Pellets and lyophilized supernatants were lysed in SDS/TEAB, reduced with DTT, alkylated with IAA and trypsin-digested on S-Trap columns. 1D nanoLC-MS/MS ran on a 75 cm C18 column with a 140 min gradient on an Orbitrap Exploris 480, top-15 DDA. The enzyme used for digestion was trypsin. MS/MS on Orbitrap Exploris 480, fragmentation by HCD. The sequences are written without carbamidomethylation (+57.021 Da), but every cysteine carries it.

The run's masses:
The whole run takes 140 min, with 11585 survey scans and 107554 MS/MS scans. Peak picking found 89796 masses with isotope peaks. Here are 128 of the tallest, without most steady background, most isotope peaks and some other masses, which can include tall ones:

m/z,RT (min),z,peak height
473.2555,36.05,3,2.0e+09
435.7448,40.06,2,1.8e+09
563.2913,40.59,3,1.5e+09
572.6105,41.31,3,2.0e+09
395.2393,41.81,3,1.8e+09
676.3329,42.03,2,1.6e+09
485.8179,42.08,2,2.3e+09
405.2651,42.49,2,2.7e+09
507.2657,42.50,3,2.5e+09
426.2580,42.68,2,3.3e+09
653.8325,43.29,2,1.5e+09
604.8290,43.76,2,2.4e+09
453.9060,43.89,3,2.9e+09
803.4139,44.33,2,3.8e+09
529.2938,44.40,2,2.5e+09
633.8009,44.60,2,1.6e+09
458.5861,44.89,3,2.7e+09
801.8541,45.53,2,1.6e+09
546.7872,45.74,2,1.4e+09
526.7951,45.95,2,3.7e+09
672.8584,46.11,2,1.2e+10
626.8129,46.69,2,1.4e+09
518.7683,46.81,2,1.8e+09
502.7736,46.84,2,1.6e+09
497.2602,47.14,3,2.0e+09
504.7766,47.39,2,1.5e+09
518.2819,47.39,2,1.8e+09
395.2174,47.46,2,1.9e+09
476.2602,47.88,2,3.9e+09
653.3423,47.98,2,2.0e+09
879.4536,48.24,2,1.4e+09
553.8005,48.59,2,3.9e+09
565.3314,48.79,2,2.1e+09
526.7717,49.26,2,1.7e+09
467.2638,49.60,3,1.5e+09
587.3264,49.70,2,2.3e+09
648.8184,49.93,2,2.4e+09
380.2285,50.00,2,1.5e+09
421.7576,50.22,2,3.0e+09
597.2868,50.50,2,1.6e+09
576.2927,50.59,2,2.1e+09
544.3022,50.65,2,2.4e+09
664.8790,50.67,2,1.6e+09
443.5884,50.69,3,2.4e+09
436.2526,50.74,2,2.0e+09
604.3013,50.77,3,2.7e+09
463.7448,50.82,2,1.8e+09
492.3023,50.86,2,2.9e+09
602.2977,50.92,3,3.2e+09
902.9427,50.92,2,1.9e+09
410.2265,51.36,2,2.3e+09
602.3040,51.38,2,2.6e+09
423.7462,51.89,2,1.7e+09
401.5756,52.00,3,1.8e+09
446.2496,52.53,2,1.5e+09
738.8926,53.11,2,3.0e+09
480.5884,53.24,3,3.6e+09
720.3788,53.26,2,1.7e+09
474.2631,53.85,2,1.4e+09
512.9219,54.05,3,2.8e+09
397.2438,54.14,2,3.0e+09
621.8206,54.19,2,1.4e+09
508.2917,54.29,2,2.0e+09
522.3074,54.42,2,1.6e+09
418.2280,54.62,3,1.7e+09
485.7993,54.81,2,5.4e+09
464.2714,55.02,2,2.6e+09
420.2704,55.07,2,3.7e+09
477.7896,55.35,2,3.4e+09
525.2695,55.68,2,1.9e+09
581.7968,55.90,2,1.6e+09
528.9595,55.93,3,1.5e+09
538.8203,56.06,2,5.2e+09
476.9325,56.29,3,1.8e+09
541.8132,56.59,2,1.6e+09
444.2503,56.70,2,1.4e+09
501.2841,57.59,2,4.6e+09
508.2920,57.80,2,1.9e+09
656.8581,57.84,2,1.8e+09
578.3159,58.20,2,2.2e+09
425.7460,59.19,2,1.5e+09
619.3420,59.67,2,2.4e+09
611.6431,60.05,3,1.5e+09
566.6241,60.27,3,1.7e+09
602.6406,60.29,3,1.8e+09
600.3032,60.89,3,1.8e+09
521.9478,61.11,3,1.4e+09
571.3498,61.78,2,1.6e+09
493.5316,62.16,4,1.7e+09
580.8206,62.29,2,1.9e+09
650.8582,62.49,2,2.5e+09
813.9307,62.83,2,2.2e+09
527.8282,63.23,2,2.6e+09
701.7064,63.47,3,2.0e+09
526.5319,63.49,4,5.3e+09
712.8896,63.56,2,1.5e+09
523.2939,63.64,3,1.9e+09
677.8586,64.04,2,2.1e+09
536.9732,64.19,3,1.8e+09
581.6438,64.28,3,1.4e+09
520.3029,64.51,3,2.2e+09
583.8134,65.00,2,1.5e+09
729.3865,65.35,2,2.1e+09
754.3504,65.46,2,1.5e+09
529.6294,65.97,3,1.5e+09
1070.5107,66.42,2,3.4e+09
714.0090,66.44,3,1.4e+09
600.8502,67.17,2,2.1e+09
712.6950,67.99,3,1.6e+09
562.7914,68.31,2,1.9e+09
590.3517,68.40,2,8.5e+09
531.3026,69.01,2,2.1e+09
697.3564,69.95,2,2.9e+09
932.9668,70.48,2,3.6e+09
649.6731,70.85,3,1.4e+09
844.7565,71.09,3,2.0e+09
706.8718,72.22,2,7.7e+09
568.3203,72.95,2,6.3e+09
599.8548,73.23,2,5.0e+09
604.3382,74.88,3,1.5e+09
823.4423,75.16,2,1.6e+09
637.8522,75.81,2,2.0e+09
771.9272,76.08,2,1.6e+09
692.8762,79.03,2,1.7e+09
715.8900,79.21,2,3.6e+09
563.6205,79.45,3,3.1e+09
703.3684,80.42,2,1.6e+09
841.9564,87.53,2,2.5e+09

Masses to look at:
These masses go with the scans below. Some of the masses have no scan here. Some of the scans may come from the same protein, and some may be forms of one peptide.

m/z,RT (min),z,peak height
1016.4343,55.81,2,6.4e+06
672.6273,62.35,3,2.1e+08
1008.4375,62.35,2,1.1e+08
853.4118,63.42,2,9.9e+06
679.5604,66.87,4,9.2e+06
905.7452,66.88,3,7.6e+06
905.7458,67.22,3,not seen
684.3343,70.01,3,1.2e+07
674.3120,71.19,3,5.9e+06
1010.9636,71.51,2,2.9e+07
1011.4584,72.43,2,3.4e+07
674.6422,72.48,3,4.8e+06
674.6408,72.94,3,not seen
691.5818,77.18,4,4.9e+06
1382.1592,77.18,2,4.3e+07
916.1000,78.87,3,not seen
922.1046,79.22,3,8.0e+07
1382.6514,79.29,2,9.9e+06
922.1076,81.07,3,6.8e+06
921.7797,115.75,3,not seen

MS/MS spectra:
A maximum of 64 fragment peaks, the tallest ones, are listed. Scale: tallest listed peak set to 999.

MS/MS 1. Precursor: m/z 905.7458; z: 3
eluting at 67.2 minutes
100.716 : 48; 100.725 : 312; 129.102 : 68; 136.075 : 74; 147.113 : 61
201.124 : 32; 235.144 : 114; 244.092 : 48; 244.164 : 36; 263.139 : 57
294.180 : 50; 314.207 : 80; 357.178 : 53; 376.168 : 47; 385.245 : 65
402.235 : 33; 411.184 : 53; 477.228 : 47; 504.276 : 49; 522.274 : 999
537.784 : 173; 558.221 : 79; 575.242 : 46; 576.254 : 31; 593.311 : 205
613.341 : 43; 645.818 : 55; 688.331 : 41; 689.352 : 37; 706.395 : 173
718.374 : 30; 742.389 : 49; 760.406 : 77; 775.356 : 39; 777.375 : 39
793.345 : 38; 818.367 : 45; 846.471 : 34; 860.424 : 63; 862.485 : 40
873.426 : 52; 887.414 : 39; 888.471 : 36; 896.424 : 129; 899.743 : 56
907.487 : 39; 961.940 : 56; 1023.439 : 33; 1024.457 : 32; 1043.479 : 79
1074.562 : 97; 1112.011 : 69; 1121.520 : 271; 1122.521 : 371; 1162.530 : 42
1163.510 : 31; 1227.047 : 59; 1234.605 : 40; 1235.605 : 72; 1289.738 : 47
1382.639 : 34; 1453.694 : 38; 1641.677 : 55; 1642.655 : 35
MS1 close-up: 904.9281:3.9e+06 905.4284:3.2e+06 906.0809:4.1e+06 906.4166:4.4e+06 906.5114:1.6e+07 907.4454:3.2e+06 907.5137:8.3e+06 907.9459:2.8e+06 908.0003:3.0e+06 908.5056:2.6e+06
Call: YVETHYTEWTDTDPMKQIGTGDK
ID confidence: 99%
Peak annotations: 129.102 = y(1)-H2O, 136.075 = Imm-Y, 147.113 = y(1), 235.144 = a(2), 263.139 = b(2), 477.228 = y(5), 537.784 = y(10)^2, 645.818 = y(12)^2, 718.374 = y(7), 775.356 = y(20)^3, 793.345 = b(6), 818.367 = y(21)^3, 846.471 = y(8), 899.743 = parent-H2O^3, 961.940 = y(17)^2, 1023.439 = b(8), 1043.479 = y(18)^2, 1074.562 = y(10), 1112.011 = y(19)^2, 1162.530 = y(20)^2, 1227.047 = y(21)^2, 1641.677 = b(13)
Probably mixed in: QDIAM[+15.9949]LPAGNDYSQAAK, 2+, precursor 904.93. Ions: 244.092 = b(2), 357.178 = b(3), 504.276 = y(5), 688.331 = b(6), 1121.520 = y(11), 1234.605 = y(12)

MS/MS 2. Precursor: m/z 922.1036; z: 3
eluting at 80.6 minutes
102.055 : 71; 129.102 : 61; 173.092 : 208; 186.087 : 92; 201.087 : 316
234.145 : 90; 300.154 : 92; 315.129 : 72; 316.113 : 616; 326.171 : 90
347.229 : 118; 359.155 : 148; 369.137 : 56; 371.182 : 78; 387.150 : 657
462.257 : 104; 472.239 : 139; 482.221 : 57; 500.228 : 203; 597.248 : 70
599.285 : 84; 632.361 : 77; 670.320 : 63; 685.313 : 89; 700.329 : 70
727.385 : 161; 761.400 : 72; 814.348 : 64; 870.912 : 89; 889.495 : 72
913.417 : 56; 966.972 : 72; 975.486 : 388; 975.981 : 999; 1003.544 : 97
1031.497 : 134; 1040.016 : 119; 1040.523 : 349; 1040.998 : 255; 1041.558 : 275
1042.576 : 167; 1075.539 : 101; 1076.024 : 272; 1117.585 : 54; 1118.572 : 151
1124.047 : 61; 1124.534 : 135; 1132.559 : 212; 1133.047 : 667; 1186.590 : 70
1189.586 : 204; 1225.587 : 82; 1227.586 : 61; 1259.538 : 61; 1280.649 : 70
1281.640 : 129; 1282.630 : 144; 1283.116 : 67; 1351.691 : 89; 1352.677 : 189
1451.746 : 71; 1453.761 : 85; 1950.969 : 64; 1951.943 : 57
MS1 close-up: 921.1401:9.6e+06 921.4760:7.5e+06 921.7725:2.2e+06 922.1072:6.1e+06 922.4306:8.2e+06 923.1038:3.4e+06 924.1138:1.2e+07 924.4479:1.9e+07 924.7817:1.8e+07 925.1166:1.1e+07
Call: AEDAINAEPLCEVAYN[+0.9840]NKEGIDLSK
ID confidence: 95%
Peak annotations: 102.055 = Imm-E, 129.102 = y(1)-H2O, 173.092 = a(2), 186.087 = int. NA, 201.087 = b(2), 234.145 = y(2), 300.154 = int. DAI, 315.129 = int. NAE, 316.113 = b(3), 347.229 = y(3), 359.155 = a(4), 369.137 = b(4)-H2O, 387.150 = b(4), 462.257 = y(4), 472.239 = a(5), 482.221 = b(5)-H2O, 500.228 = b(5), 597.248 = b(6)-NH3, 599.285 = int. PLCEV, 632.361 = y(6), 670.320 = int. PLCEVA, 685.313 = b(7), 761.400 = y(7), 814.348 = b(8), 870.912 = y(15)^2, 889.495 = y(8), 966.972 = y(17)-H2O^2, 975.981 = y(17)^2, 1003.544 = y(9), 1031.497 = y(18)-H2O^2, 1076.024 = y(19)^2, 1118.572 = y(10), 1124.047 = y(20)-H2O^2, 1124.534 = y(20)-NH3^2, 1133.047 = y(20)^2, 1189.586 = y(21)^2, 1281.640 = y(11), 1282.630 = y(23)^2, 1352.677 = y(12), 1451.746 = y(13), 1950.969 = y(17)

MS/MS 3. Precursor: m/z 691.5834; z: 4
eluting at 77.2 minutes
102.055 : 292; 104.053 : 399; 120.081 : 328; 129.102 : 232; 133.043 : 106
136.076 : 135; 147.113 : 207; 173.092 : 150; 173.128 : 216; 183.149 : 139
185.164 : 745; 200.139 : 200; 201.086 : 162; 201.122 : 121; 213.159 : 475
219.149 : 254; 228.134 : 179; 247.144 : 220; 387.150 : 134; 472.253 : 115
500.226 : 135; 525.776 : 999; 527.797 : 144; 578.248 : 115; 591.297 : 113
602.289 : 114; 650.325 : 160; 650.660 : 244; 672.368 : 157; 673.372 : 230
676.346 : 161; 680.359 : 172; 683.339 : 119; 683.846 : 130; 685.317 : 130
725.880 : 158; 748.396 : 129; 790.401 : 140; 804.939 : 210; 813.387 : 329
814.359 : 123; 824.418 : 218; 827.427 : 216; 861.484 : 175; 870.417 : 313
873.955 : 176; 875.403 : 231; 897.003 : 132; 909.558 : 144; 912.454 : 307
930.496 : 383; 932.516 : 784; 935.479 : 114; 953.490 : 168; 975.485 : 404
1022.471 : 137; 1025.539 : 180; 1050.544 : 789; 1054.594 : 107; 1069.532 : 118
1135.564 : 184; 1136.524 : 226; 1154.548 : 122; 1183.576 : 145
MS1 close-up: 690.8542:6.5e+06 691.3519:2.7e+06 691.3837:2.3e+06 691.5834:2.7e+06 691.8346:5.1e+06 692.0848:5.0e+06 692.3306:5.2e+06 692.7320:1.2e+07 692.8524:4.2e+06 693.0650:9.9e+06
Compared with scan 2, the neutral mass is about 0.98 Da lighter. Shared peaks include scan 2's b(2), b(4), b(7) and b(8). Shifted by that mass, divided by the ion's charge: that scan's y(15)^2 to 870.417, y(17)^2 to 975.485.
Call: AEDAINAEPLCEVAYNNKEGIDLSK
ID confidence: 90%
Peak annotations: 102.055 = Imm-E, 129.102 = y(1)-H2O, 133.043 = Imm-C(cam), 136.076 = Imm-Y, 147.113 = y(1), 173.092 = a(2), 201.086 = b(2), 387.150 = b(4), 650.660 = y(17)^3, 676.346 = y(12)^2, 685.317 = b(7), 725.880 = y(13)^2, 790.401 = y(14)^2, 814.359 = b(8), 870.417 = y(15)^2, 975.485 = y(17)^2
Probably mixed in: SLNNQFASFIDK, 2+, precursor 692.35. Ions: 201.122 = b(2), 680.359 = y(6), 827.427 = y(7), 1069.532 = y(9), 1183.576 = y(10)

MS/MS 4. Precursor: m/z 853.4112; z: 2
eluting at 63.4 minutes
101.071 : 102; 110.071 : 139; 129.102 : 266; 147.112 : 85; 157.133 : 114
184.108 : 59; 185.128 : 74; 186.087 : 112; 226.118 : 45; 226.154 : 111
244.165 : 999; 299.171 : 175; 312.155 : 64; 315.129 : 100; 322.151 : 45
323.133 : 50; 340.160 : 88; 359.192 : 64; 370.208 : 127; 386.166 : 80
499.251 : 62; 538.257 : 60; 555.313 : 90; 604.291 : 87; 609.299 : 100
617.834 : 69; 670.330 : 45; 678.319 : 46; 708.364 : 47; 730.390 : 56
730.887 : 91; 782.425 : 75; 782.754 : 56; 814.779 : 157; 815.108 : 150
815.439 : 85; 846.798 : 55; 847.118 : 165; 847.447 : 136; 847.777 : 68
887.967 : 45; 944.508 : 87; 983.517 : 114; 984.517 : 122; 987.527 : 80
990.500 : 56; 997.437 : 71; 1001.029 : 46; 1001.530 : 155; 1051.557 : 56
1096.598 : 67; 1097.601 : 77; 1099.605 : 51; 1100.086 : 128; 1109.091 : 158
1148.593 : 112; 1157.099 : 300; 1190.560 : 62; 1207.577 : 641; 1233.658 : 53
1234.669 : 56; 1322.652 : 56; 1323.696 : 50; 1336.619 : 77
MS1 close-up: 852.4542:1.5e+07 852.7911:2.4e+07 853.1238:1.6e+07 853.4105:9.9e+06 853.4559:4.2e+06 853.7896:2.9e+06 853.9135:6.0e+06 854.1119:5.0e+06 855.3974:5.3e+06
Call: AINAEPLCEVAYNNK
ID confidence: 99%
Peak annotations: 129.102 = y(1)-H2O, 147.112 = y(1), 157.133 = a(2), 185.128 = b(2), 299.171 = b(3), 315.129 = int. NAE, 370.208 = b(4), 499.251 = b(5), 538.257 = y(4), 604.291 = y(10)^2, 609.299 = y(5), 708.364 = y(6), 997.437 = y(8), 1207.577 = y(10), 1336.619 = y(11)

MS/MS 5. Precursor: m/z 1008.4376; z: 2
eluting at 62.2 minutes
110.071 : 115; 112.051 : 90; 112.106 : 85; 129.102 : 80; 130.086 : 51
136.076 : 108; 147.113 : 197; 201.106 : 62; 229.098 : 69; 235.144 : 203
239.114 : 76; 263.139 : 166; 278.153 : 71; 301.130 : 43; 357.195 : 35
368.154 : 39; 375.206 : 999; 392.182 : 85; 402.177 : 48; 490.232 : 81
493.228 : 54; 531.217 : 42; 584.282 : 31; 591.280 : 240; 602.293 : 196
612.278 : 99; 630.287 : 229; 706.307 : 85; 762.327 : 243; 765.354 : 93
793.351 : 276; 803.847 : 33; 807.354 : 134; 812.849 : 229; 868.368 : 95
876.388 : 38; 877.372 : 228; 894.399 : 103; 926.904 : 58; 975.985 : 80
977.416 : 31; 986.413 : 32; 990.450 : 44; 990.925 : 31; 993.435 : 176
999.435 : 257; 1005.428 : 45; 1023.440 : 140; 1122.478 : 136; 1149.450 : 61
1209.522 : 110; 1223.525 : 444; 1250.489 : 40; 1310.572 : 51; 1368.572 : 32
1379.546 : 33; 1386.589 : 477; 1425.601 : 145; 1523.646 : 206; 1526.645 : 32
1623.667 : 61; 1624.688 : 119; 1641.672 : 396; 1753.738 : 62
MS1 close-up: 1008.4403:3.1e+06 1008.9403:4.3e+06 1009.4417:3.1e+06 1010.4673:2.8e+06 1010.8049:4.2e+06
Compared with scan 1, the neutral mass is about 699.35 Da lighter. Recurring here: scan 1's b(2), b(6), b(8), b(13) and y(1). Moved by the same mass, divided by the ion's charge: scan 1's y(10) to 375.206 (y(3) here), y(19)^2 to 762.327 (y(12)^2 here), y(20)^2 to 812.849 (y(13)^2 here), y(21)^2 to 877.372 (y(14)^2 here).
Call: YVETHYTEWTDTDPMK
ID confidence: 99%
Peak annotations: 110.071 = Imm-H, 129.102 = y(1)-H2O, 130.086 = y(1)-NH3, 136.076 = Imm-Y, 147.113 = y(1), 201.106 = int. PM-CO, 229.098 = int. PM, 235.144 = a(2), 239.114 = int. TH, 263.139 = b(2), 278.153 = y(2), 301.130 = int. HY, 357.195 = y(3)-H2O, 368.154 = int. ETH, 375.206 = y(3), 392.182 = b(3), 402.177 = int. THY, 490.232 = y(4), 493.228 = b(4), 531.217 = int. ETHY, 591.280 = y(5), 602.293 = a(5), 630.287 = b(5), 706.307 = y(6), 762.327 = y(12)^2, 765.354 = a(6), 793.351 = b(6), 803.847 = y(13)-H2O^2, 807.354 = y(7), 812.849 = y(13)^2, 868.368 = y(14)-H2O^2, 876.388 = b(7)-H2O, 877.372 = y(14)^2, 894.399 = b(7), 926.904 = y(15)^2, 993.435 = y(8), 999.435 = parent-H2O^2, 1005.428 = b(8)-H2O, 1023.440 = b(8), 1122.478 = y(9), 1209.522 = b(9), 1223.525 = y(10), 1310.572 = b(10), 1368.572 = y(11)-H2O, 1386.589 = y(11), 1425.601 = b(11), 1523.646 = y(12), 1526.645 = b(12), 1623.667 = b(13)-H2O, 1624.688 = y(13), 1641.672 = b(13), 1753.738 = y(14)

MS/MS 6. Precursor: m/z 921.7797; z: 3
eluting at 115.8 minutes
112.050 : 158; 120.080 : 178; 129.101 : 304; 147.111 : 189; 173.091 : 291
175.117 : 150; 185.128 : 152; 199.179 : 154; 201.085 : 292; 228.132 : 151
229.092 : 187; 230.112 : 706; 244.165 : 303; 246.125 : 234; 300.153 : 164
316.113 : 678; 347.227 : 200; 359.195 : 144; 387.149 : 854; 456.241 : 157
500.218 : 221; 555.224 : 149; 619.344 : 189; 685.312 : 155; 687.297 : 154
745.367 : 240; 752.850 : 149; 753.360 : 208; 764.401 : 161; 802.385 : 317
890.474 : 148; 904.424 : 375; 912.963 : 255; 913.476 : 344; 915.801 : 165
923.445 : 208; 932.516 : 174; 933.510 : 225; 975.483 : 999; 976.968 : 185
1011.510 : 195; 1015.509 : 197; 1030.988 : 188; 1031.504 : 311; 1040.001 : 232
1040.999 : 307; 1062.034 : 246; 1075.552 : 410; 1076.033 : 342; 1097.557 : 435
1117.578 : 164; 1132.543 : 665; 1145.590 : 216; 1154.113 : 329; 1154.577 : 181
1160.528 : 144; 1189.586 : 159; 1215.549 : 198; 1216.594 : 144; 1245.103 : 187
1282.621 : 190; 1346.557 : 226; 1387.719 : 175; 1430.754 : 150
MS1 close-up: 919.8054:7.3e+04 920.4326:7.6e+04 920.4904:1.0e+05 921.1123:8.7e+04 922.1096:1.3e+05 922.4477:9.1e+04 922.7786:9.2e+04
Same neutral mass as scan 3, in a different charge state, but 39 min later. Shared peaks include scan 3's b(2), b(4), b(7), y(1) and y(17)^2.
Call: AEDAINAEPLCEVAYNNKEGIDLSK
ID confidence: 90%
Peak annotations: 129.101 = y(1)-H2O, 147.111 = y(1), 173.091 = a(2), 201.085 = b(2), 300.153 = int. DAI, 316.113 = b(3), 347.227 = y(3), 387.149 = b(4), 500.218 = int. EPLC, 685.312 = b(7), 975.483 = y(17)^2, 1030.988 = y(18)-H2O^2, 1040.001 = y(18)^2, 1117.578 = y(10), 1132.543 = y(20)^2

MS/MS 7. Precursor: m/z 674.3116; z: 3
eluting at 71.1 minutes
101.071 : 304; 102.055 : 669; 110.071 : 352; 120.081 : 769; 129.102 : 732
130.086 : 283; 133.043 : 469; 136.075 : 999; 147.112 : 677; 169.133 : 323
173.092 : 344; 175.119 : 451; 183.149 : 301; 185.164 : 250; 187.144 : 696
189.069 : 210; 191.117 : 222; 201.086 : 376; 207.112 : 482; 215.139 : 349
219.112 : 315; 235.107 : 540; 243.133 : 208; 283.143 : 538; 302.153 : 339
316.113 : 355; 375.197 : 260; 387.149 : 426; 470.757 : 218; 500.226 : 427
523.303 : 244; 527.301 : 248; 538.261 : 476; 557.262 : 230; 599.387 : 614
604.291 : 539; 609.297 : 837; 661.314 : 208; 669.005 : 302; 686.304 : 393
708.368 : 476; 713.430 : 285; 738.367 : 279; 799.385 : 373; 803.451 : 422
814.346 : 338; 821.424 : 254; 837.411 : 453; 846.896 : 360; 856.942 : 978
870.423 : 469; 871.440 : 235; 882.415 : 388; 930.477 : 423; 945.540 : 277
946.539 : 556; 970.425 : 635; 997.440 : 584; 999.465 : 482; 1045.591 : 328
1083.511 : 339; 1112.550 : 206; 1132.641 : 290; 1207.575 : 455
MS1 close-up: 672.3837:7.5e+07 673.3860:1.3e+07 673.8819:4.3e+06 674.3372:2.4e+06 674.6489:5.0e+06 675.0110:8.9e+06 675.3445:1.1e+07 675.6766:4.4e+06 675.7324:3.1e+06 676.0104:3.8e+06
Relative to scan 4, this peptide measures about 315.11 Da heavier. Recurring here: scan 4's y(1), y(4), y(5), y(6), y(8), y(10) and y(10)^2.
Call: AEDAINAEPLCEVAYNNK
ID confidence: 99%
Peak annotations: 102.055 = Imm-E, 129.102 = y(1)-H2O, 130.086 = y(1)-NH3, 133.043 = Imm-C(cam), 136.075 = Imm-Y, 147.112 = y(1), 173.092 = a(2), 201.086 = b(2), 316.113 = b(3), 375.197 = y(3), 387.149 = b(4), 538.261 = y(4), 604.291 = y(10)^2, 609.297 = y(5), 708.368 = y(6), 837.411 = y(7), 997.440 = y(8), 1207.575 = y(10)
Probably mixed in: SFLEALEMNHR, 2+, precursor 673.83. Ions: 175.119 = y(1), 235.107 = b(2), 557.262 = y(4), 686.304 = y(5), 799.385 = y(6), 870.423 = y(7), 999.465 = y(8), 1112.550 = y(9)

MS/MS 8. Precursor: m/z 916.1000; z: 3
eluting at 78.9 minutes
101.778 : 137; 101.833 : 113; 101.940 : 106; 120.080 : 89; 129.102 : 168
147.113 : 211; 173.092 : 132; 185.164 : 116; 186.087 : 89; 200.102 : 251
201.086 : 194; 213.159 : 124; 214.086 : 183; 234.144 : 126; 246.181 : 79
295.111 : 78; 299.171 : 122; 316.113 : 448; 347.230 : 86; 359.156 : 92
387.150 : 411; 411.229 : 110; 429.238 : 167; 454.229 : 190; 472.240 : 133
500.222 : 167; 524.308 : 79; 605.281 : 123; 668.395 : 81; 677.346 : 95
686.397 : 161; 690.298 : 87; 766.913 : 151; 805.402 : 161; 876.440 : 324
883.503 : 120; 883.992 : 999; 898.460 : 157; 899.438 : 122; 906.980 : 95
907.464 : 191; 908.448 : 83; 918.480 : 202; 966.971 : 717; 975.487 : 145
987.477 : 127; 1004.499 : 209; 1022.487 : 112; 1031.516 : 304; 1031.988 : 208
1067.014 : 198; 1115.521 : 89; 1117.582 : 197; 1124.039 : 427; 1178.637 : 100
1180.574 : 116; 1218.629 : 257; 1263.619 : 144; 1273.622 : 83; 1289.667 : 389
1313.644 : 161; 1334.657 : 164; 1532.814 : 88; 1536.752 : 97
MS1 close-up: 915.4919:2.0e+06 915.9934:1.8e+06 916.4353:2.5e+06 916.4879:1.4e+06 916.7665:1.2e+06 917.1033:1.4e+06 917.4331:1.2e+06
Call: no peptide assigned

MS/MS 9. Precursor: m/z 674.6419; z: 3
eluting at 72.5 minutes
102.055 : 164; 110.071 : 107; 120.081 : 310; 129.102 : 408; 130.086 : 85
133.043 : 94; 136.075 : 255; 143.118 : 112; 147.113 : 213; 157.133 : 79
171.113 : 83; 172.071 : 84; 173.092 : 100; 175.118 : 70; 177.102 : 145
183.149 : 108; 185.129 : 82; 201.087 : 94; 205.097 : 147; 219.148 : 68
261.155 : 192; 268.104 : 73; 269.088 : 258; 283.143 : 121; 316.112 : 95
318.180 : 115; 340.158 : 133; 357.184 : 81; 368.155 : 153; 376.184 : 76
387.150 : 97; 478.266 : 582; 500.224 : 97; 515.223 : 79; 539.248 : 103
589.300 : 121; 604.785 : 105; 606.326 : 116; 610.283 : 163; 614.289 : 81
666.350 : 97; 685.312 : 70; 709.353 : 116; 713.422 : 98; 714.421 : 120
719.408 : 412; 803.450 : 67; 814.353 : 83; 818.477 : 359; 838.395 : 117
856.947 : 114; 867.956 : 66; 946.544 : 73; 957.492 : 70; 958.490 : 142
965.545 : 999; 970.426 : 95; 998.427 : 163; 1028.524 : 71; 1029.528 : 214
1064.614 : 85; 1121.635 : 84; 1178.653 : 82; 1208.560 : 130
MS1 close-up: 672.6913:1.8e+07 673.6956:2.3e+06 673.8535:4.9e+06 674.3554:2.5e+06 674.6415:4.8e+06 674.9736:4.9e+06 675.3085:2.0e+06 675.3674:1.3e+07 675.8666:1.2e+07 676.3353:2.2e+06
Against scan 7, this peptide measures about 0.99 Da heavier. Shared peaks include that scan's b(2), b(3), b(4) and y(1). Moved by the same mass: that scan's y(3) to 376.184, y(4) to 539.248, y(5) to 610.283, y(6) to 709.353, y(7) to 838.395.
Call: AEDAINAEPLCEVAYN[+0.9840]NK
ID confidence: 95%
Peak annotations: 102.055 = Imm-E, 129.102 = y(1)-H2O, 130.086 = y(1)-NH3, 133.043 = Imm-C(cam), 136.075 = Imm-Y, 147.113 = y(1), 173.092 = a(2), 201.087 = b(2), 261.155 = y(2), 316.112 = b(3), 376.184 = y(3), 387.150 = b(4), 539.248 = y(4), 604.785 = y(10)^2, 610.283 = y(5), 685.312 = b(7), 709.353 = y(6), 814.353 = b(8), 838.395 = y(7), 998.427 = y(8), 1208.560 = y(10)

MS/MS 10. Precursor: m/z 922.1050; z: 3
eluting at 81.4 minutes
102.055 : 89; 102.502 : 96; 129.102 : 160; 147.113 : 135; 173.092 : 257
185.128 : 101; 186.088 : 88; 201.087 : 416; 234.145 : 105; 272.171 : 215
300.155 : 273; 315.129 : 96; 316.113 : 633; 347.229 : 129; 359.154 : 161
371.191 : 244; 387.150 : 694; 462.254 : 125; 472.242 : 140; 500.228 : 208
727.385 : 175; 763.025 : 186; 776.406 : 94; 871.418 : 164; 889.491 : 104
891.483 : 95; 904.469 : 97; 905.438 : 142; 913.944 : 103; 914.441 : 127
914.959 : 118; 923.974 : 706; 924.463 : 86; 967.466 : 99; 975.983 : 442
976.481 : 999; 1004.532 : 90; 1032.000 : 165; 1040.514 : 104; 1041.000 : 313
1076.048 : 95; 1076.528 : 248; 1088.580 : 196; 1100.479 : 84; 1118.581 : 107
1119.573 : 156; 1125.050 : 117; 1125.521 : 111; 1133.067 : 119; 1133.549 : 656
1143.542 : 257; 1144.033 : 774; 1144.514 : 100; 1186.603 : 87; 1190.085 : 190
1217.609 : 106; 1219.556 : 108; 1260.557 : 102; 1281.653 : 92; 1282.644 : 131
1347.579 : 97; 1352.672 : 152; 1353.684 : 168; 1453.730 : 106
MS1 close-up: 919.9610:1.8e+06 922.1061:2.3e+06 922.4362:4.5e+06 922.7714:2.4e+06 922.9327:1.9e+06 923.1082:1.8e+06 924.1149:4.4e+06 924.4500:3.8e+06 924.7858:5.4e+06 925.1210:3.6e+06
The same precursor as scan 2. A modification may sit on another residue here, which would move the fragments between the two sites. Shared peaks include scan 2's y(2), y(3), y(4), y(8), y(10), y(11), y(12) and y(17)^2.
Call: AEDAINAEPLCEVAYNN[+0.9840]KEGIDLSK
ID confidence: 90%
Alternative assignments: AEDAINAEPLCEVAYN[+0.9840]NKEGIDLSK (10%)
Peak annotations, taking the likeliest candidate: 102.055 = Imm-E, 129.102 = y(1)-H2O, 147.113 = y(1), 173.092 = a(2), 201.087 = b(2), 234.145 = y(2), 300.155 = int. DAI, 315.129 = int. NAE, 316.113 = b(3), 347.229 = y(3), 359.154 = a(4), 387.150 = b(4), 462.254 = y(4), 472.242 = a(5), 500.228 = b(5), 889.491 = y(8), 967.466 = y(17)-NH3^2, 975.983 = y(17)^2, 976.481 = y(17)^2 iso1, 1004.532 = y(9), 1032.000 = y(18)-NH3^2, 1040.514 = y(18)^2, 1118.581 = y(10), 1281.653 = y(11), 1352.672 = y(12), 1353.684 = y(12) iso1

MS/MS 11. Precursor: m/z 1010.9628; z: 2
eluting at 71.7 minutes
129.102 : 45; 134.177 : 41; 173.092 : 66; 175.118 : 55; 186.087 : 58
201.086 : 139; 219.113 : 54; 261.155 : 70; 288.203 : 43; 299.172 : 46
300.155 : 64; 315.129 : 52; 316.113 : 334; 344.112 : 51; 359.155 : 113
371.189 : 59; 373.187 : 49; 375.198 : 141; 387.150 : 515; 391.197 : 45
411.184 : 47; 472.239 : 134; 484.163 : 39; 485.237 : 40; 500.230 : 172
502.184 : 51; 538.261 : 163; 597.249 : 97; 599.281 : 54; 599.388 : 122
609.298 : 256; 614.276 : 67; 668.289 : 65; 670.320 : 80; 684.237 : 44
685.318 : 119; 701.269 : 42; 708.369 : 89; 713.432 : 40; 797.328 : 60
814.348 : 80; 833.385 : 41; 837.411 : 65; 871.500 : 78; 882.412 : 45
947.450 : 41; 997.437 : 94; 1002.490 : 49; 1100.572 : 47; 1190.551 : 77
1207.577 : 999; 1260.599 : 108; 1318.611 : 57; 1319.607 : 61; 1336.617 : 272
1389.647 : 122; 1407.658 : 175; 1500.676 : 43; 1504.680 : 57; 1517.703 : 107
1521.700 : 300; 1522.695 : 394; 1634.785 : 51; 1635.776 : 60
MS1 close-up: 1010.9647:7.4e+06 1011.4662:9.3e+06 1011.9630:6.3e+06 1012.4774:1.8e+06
Same neutral mass as scan 7, at another charge. Recurring here: scan 7's b(4), y(3), y(4), y(5), y(6), y(7), y(8) and y(10).
Call: AEDAINAEPLCEVAYNNK
ID confidence: 99%
Peak annotations: 129.102 = y(1)-H2O, 173.092 = a(2), 186.087 = int. NA, 201.086 = b(2), 261.155 = y(2), 299.172 = int. AIN, 300.155 = int. DAI, 315.129 = int. NAE, 316.113 = b(3), 359.155 = a(4), 375.198 = y(3), 387.150 = b(4), 472.239 = a(5), 500.230 = b(5), 538.261 = y(4), 597.249 = b(6)-NH3, 599.281 = int. PLCEV, 609.298 = y(5), 614.276 = b(6), 668.289 = b(7)-NH3, 670.320 = int. PLCEVA, 685.318 = b(7), 708.369 = y(6), 797.328 = b(8)-NH3, 814.348 = b(8), 837.411 = y(7), 997.437 = y(8), 1190.551 = y(10)-NH3, 1207.577 = y(10), 1318.611 = y(11)-H2O, 1319.607 = y(11)-H2O iso1, 1336.617 = y(11), 1389.647 = y(12)-H2O, 1407.658 = y(12), 1504.680 = y(13)-NH3, 1521.700 = y(13), 1522.695 = y(13) iso1, 1634.785 = y(14), 1635.776 = y(14) iso1

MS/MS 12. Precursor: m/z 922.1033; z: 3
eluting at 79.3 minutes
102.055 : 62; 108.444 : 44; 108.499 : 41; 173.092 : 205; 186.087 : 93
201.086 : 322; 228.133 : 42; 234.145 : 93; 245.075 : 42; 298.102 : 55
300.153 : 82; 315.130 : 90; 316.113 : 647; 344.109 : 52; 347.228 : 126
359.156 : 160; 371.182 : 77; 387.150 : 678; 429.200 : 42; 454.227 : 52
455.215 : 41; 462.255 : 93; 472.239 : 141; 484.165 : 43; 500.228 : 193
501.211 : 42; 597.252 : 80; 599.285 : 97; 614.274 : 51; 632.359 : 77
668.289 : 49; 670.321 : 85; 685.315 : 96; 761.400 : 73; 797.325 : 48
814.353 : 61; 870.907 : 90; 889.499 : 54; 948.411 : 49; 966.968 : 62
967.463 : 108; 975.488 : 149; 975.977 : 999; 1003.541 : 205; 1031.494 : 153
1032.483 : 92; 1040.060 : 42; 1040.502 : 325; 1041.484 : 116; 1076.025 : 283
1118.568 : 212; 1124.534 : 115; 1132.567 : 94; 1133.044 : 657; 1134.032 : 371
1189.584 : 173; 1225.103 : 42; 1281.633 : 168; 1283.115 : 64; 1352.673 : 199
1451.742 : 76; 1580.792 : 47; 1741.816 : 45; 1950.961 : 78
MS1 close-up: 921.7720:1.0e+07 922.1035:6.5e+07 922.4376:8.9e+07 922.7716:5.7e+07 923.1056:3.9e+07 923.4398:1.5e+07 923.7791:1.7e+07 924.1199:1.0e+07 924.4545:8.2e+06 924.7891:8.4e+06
Same precursor as scan 2. The peaks in common include scan 2's y(12), y(13), y(15)^2, y(17), y(17)^2, y(19)^2, y(20)^2 and y(21)^2.
Call: AEDAINAEPLCEVAYN[+0.9840]NKEGIDLSK
ID confidence: 98%
Peak annotations: 102.055 = Imm-E, 173.092 = a(2), 186.087 = int. NA, 201.086 = b(2), 228.133 = int. IN, 234.145 = y(2), 245.075 = int. ED, 298.102 = b(3)-H2O, 300.153 = int. DAI, 315.130 = int. NAE, 316.113 = b(3), 347.228 = y(3), 359.156 = a(4), 387.150 = b(4), 429.200 = int. EDAI, 462.255 = y(4), 472.239 = a(5), 500.228 = b(5), 597.252 = b(6)-NH3, 599.285 = int. PLCEV, 614.274 = b(6), 632.359 = y(6), 668.289 = b(7)-NH3, 670.321 = int. PLCEVA, 685.315 = b(7), 761.400 = y(7), 797.325 = b(8)-NH3, 814.353 = b(8), 870.907 = y(15)^2, 889.499 = y(8), 966.968 = y(17)-H2O^2, 967.463 = y(17)-NH3^2, 975.977 = y(17)^2, 1003.541 = y(9), 1031.494 = y(18)-H2O^2, 1040.502 = y(18)^2, 1076.025 = y(19)^2, 1118.568 = y(10), 1124.534 = y(20)-NH3^2, 1133.044 = y(20)^2, 1189.584 = y(21)^2, 1225.103 = y(22)^2, 1281.633 = y(11), 1352.673 = y(12), 1451.742 = y(13), 1580.792 = y(14), 1950.961 = y(17)

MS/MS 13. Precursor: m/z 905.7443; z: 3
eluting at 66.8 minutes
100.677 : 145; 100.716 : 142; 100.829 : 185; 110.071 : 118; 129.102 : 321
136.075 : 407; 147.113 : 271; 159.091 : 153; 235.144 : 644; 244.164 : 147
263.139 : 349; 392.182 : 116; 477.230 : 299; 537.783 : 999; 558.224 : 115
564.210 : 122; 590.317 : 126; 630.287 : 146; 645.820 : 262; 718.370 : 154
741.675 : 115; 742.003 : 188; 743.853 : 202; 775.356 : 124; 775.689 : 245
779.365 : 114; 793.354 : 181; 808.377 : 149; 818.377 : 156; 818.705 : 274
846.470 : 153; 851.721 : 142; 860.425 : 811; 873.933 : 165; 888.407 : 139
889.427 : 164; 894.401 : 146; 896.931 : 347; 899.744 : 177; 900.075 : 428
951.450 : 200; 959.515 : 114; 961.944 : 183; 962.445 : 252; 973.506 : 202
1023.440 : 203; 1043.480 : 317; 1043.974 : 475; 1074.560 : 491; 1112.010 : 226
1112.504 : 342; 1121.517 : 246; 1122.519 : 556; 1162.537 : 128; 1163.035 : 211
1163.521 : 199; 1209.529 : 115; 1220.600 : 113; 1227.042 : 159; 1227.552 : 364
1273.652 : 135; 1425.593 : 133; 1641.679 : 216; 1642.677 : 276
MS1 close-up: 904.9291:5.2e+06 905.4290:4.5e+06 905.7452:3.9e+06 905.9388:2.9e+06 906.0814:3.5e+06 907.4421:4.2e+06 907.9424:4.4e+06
The same precursor as scan 1 and at about the same time. Recurring here: scan 1's y(10)^2, y(12)^2, y(17)^2, y(18)^2, y(19)^2, y(20)^2, y(20)^3 and y(21)^2.
Call: YVETHYTEWTDTDPMKQIGTGDK
ID confidence: 99%
Peak annotations: 110.071 = Imm-H, 129.102 = y(1)-H2O, 136.075 = Imm-Y, 147.113 = y(1), 159.091 = Imm-W, 235.144 = a(2), 263.139 = b(2), 392.182 = b(3), 477.230 = y(5), 537.783 = y(10)^2, 590.317 = y(6), 630.287 = b(5), 645.820 = y(12)^2, 718.370 = y(7), 775.356 = y(20)^3, 775.689 = y(20)^3 iso1, 793.354 = b(6), 846.470 = y(8), 894.401 = b(7), 899.744 = parent-H2O^3, 900.075 = parent-NH3^3, 961.944 = y(17)^2, 962.445 = y(17)^2 iso1, 1023.440 = b(8), 1043.480 = y(18)^2, 1043.974 = y(18)^2 iso1, 1074.560 = y(10), 1112.010 = y(19)^2, 1112.504 = y(19)^2 iso1, 1162.537 = y(20)^2, 1163.035 = y(20)^2 iso1, 1209.529 = b(9), 1227.042 = y(21)^2, 1227.552 = b(21)^2, 1425.593 = b(11), 1641.679 = b(13), 1642.677 = b(13) iso1

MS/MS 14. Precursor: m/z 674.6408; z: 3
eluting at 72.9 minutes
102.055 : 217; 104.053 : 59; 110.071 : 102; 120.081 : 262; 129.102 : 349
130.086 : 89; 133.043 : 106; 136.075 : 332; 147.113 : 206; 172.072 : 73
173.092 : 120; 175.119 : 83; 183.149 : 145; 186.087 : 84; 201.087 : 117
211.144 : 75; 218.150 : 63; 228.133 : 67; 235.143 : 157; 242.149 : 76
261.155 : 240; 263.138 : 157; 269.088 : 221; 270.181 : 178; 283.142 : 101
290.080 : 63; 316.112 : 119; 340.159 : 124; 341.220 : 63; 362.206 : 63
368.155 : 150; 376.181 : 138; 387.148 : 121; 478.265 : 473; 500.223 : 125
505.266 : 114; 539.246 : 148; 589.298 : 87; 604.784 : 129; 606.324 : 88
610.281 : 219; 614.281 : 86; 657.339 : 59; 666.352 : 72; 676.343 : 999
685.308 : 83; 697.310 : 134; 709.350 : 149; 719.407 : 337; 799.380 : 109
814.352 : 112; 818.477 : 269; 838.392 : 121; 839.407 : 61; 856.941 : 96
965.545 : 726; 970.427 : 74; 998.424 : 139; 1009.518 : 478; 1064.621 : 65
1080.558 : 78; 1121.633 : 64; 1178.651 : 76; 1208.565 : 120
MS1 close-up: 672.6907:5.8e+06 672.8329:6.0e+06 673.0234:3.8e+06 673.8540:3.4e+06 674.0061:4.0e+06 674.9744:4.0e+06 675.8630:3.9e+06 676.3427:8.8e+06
The same precursor as scan 9 and at about the same time. Shared peaks include scan 9's y(3), y(4), y(5), y(6), y(7), y(8), y(10) and y(10)^2.
Call: AEDAINAEPLCEVAYN[+0.9840]NK
ID confidence: 95%
Peak annotations: 102.055 = Imm-E, 129.102 = y(1)-H2O, 130.086 = y(1)-NH3, 133.043 = Imm-C(cam), 136.075 = Imm-Y, 147.113 = y(1), 173.092 = a(2), 201.087 = b(2), 261.155 = y(2), 316.112 = b(3), 376.181 = y(3), 387.148 = b(4), 539.246 = y(4), 604.784 = y(10)^2, 610.281 = y(5), 614.281 = b(6), 685.308 = b(7), 709.350 = y(6), 814.352 = b(8), 838.392 = y(7), 998.424 = y(8), 1208.565 = y(10)

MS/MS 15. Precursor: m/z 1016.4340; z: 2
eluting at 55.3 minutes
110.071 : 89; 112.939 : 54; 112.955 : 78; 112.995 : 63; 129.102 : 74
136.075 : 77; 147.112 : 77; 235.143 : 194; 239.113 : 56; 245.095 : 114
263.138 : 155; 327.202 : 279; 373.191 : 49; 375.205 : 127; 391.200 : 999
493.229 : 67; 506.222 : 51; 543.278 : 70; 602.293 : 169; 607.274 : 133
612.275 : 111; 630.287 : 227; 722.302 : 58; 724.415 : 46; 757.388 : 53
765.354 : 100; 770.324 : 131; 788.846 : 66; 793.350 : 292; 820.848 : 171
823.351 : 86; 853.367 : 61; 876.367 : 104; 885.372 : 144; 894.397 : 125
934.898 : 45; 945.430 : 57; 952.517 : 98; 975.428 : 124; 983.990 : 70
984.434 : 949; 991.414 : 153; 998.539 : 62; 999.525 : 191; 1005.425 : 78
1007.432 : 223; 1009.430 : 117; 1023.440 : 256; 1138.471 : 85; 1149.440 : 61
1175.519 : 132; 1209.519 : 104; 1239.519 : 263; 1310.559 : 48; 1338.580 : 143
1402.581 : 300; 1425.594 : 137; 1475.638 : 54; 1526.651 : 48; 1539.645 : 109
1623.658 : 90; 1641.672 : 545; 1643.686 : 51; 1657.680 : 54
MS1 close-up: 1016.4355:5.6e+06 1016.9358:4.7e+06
Against scan 5, this peptide measures about 15.99 Da heavier. Shared peaks include that scan's b(7), b(8), b(9), b(10), b(11), b(12), b(13) and y(1). Moved by the same mass: that scan's y(3) to 391.200, y(4) to 506.222, y(5) to 607.274, y(6) to 722.302, y(7) to 823.351.
Call: YVETHYTEWTDTDPM[+15.9949]K
ID confidence: 99%
Peak annotations: 110.071 = Imm-H, 129.102 = y(1)-H2O, 136.075 = Imm-Y, 147.112 = y(1), 235.143 = a(2), 239.113 = int. TH, 245.095 = int. PM[+15.9949], 263.138 = b(2), 327.202 = y(3)-CH4SO, 373.191 = y(3)-H2O, 391.200 = y(3), 493.229 = b(4), 506.222 = y(4), 543.278 = y(5)-CH4SO, 602.293 = a(5), 607.274 = y(5), 612.275 = b(5)-H2O, 630.287 = b(5), 722.302 = y(6), 765.354 = a(6), 770.324 = y(12)^2, 788.846 = y(13)-CH4SO^2, 793.350 = b(6), 820.848 = y(13)^2, 823.351 = y(7), 853.367 = y(14)-CH4SO^2, 876.367 = y(14)-H2O^2, 885.372 = y(14)^2, 894.397 = b(7), 934.898 = y(15)^2, 945.430 = y(8)-CH4SO, 984.434 = parent-CH4SO^2, 991.414 = y(8)-H2O, 1005.425 = b(8)-H2O, 1007.432 = parent-H2O^2, 1009.430 = y(8), 1023.440 = b(8), 1138.471 = y(9), 1175.519 = y(10)-CH4SO, 1209.519 = b(9), 1239.519 = y(10), 1310.559 = b(10), 1338.580 = y(11)-CH4SO, 1402.581 = y(11), 1425.594 = b(11), 1475.638 = y(12)-CH4SO, 1526.651 = b(12), 1539.645 = y(12), 1623.658 = b(13)-H2O, 1641.672 = b(13)

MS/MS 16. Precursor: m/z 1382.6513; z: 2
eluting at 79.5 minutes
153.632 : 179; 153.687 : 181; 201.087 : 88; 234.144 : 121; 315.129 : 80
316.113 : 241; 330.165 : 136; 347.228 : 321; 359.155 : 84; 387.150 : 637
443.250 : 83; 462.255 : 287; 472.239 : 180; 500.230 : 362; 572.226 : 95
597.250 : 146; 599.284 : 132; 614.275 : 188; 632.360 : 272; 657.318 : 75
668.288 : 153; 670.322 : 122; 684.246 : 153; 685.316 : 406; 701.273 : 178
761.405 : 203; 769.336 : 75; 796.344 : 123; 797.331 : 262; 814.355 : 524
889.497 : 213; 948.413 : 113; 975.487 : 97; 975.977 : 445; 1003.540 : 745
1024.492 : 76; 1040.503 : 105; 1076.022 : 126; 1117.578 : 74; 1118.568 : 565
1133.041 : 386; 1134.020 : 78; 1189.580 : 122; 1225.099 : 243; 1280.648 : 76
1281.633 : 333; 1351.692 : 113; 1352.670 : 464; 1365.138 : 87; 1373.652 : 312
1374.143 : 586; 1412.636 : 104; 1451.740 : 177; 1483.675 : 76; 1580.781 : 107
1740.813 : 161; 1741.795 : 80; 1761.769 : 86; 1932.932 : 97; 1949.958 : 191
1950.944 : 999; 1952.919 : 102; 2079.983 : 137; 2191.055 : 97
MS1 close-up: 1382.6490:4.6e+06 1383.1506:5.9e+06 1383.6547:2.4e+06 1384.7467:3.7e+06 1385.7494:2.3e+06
Same neutral mass as scan 12, at another charge and at about the same time. The peaks in common include that scan's y(14), y(17), y(17)^2, y(18)^2, y(19)^2, y(20)^2, y(21)^2 and y(22)^2.
Call: AEDAINAEPLCEVAYN[+0.9840]NKEGIDLSK
ID confidence: 98%
Peak annotations: 201.087 = b(2), 234.144 = y(2), 315.129 = int. NAE, 316.113 = b(3), 347.228 = y(3), 359.155 = a(4), 387.150 = b(4), 462.255 = y(4), 472.239 = a(5), 500.230 = b(5), 597.250 = b(6)-NH3, 599.284 = int. PLCEV, 614.275 = b(6), 632.360 = y(6), 657.318 = a(7), 668.288 = b(7)-NH3, 670.322 = int. PLCEVA, 685.316 = b(7), 761.405 = y(7), 796.344 = b(8)-H2O, 797.331 = b(8)-NH3, 814.355 = b(8), 889.497 = y(8), 975.977 = y(17)^2, 1003.540 = y(9), 1024.492 = b(10), 1040.503 = y(18)^2, 1076.022 = y(19)^2, 1118.568 = y(10), 1133.041 = y(20)^2, 1189.580 = y(21)^2, 1225.099 = y(22)^2, 1281.633 = y(11), 1352.670 = y(12), 1373.652 = parent-H2O^2, 1374.143 = parent-NH3^2, 1412.636 = b(13), 1451.740 = y(13), 1483.675 = b(14), 1580.781 = y(14), 1740.813 = y(15), 1761.769 = b(16), 1932.932 = y(17)-H2O, 1950.944 = y(17), 2079.983 = y(18)

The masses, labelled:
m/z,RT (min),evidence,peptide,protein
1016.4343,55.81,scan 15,YVETHYTEWTDTDPM[+15.9949]K,DUF4988 domain-containing protein (A0A412P9Z9)
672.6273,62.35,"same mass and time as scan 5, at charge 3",YVETHYTEWTDTDPMK,DUF4988 domain-containing protein (A0A412P9Z9)
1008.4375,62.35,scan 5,YVETHYTEWTDTDPMK,DUF4988 domain-containing protein (A0A412P9Z9)
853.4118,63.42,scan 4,AINAEPLCEVAYNNK,DUF4988 domain-containing protein (A0A412P9Z9)
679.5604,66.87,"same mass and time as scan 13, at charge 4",YVETHYTEWTDTDPMKQIGTGDK,DUF4988 domain-containing protein (A0A412P9Z9)
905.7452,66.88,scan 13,YVETHYTEWTDTDPMKQIGTGDK,DUF4988 domain-containing protein (A0A412P9Z9)
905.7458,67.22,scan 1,YVETHYTEWTDTDPMKQIGTGDK,DUF4988 domain-containing protein (A0A412P9Z9)
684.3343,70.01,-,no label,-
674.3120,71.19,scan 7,AEDAINAEPLCEVAYNNK,DUF4988 domain-containing protein (A0A412P9Z9)
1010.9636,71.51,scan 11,AEDAINAEPLCEVAYNNK,DUF4988 domain-containing protein (A0A412P9Z9)
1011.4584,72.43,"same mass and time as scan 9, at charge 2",AEDAINAEPLCEVAYN[+0.9840]NK,DUF4988 domain-containing protein (A0A412P9Z9)
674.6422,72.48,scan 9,AEDAINAEPLCEVAYN[+0.9840]NK,DUF4988 domain-containing protein (A0A412P9Z9)
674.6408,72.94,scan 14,AEDAINAEPLCEVAYN[+0.9840]NK,DUF4988 domain-containing protein (A0A412P9Z9)
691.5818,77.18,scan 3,AEDAINAEPLCEVAYNNKEGIDLSK,DUF4988 domain-containing protein (A0A412P9Z9)
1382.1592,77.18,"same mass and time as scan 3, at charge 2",AEDAINAEPLCEVAYNNKEGIDLSK,DUF4988 domain-containing protein (A0A412P9Z9)
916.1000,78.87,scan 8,no label,-
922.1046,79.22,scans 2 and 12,AEDAINAEPLCEVAYN[+0.9840]NKEGIDLSK,DUF4988 domain-containing protein (A0A412P9Z9)
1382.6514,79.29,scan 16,AEDAINAEPLCEVAYN[+0.9840]NKEGIDLSK,DUF4988 domain-containing protein (A0A412P9Z9)
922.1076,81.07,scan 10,AEDAINAEPLCEVAYNN[+0.9840]KEGIDLSK (site uncertain),DUF4988 domain-containing protein (A0A412P9Z9)
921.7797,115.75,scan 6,AEDAINAEPLCEVAYNNKEGIDLSK,DUF4988 domain-containing protein (A0A412P9Z9)

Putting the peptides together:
- Scans 1, 2, 3, 4, 5, 6, 7, 9, 10, 11, 12, 13, 14, 15 and 16: 5 peptides of DUF4988 domain-containing protein (DWX27_08200, A0A412P9Z9, Bacteroides intestinalis). These scans cover residues 375-422 of its 963 residues.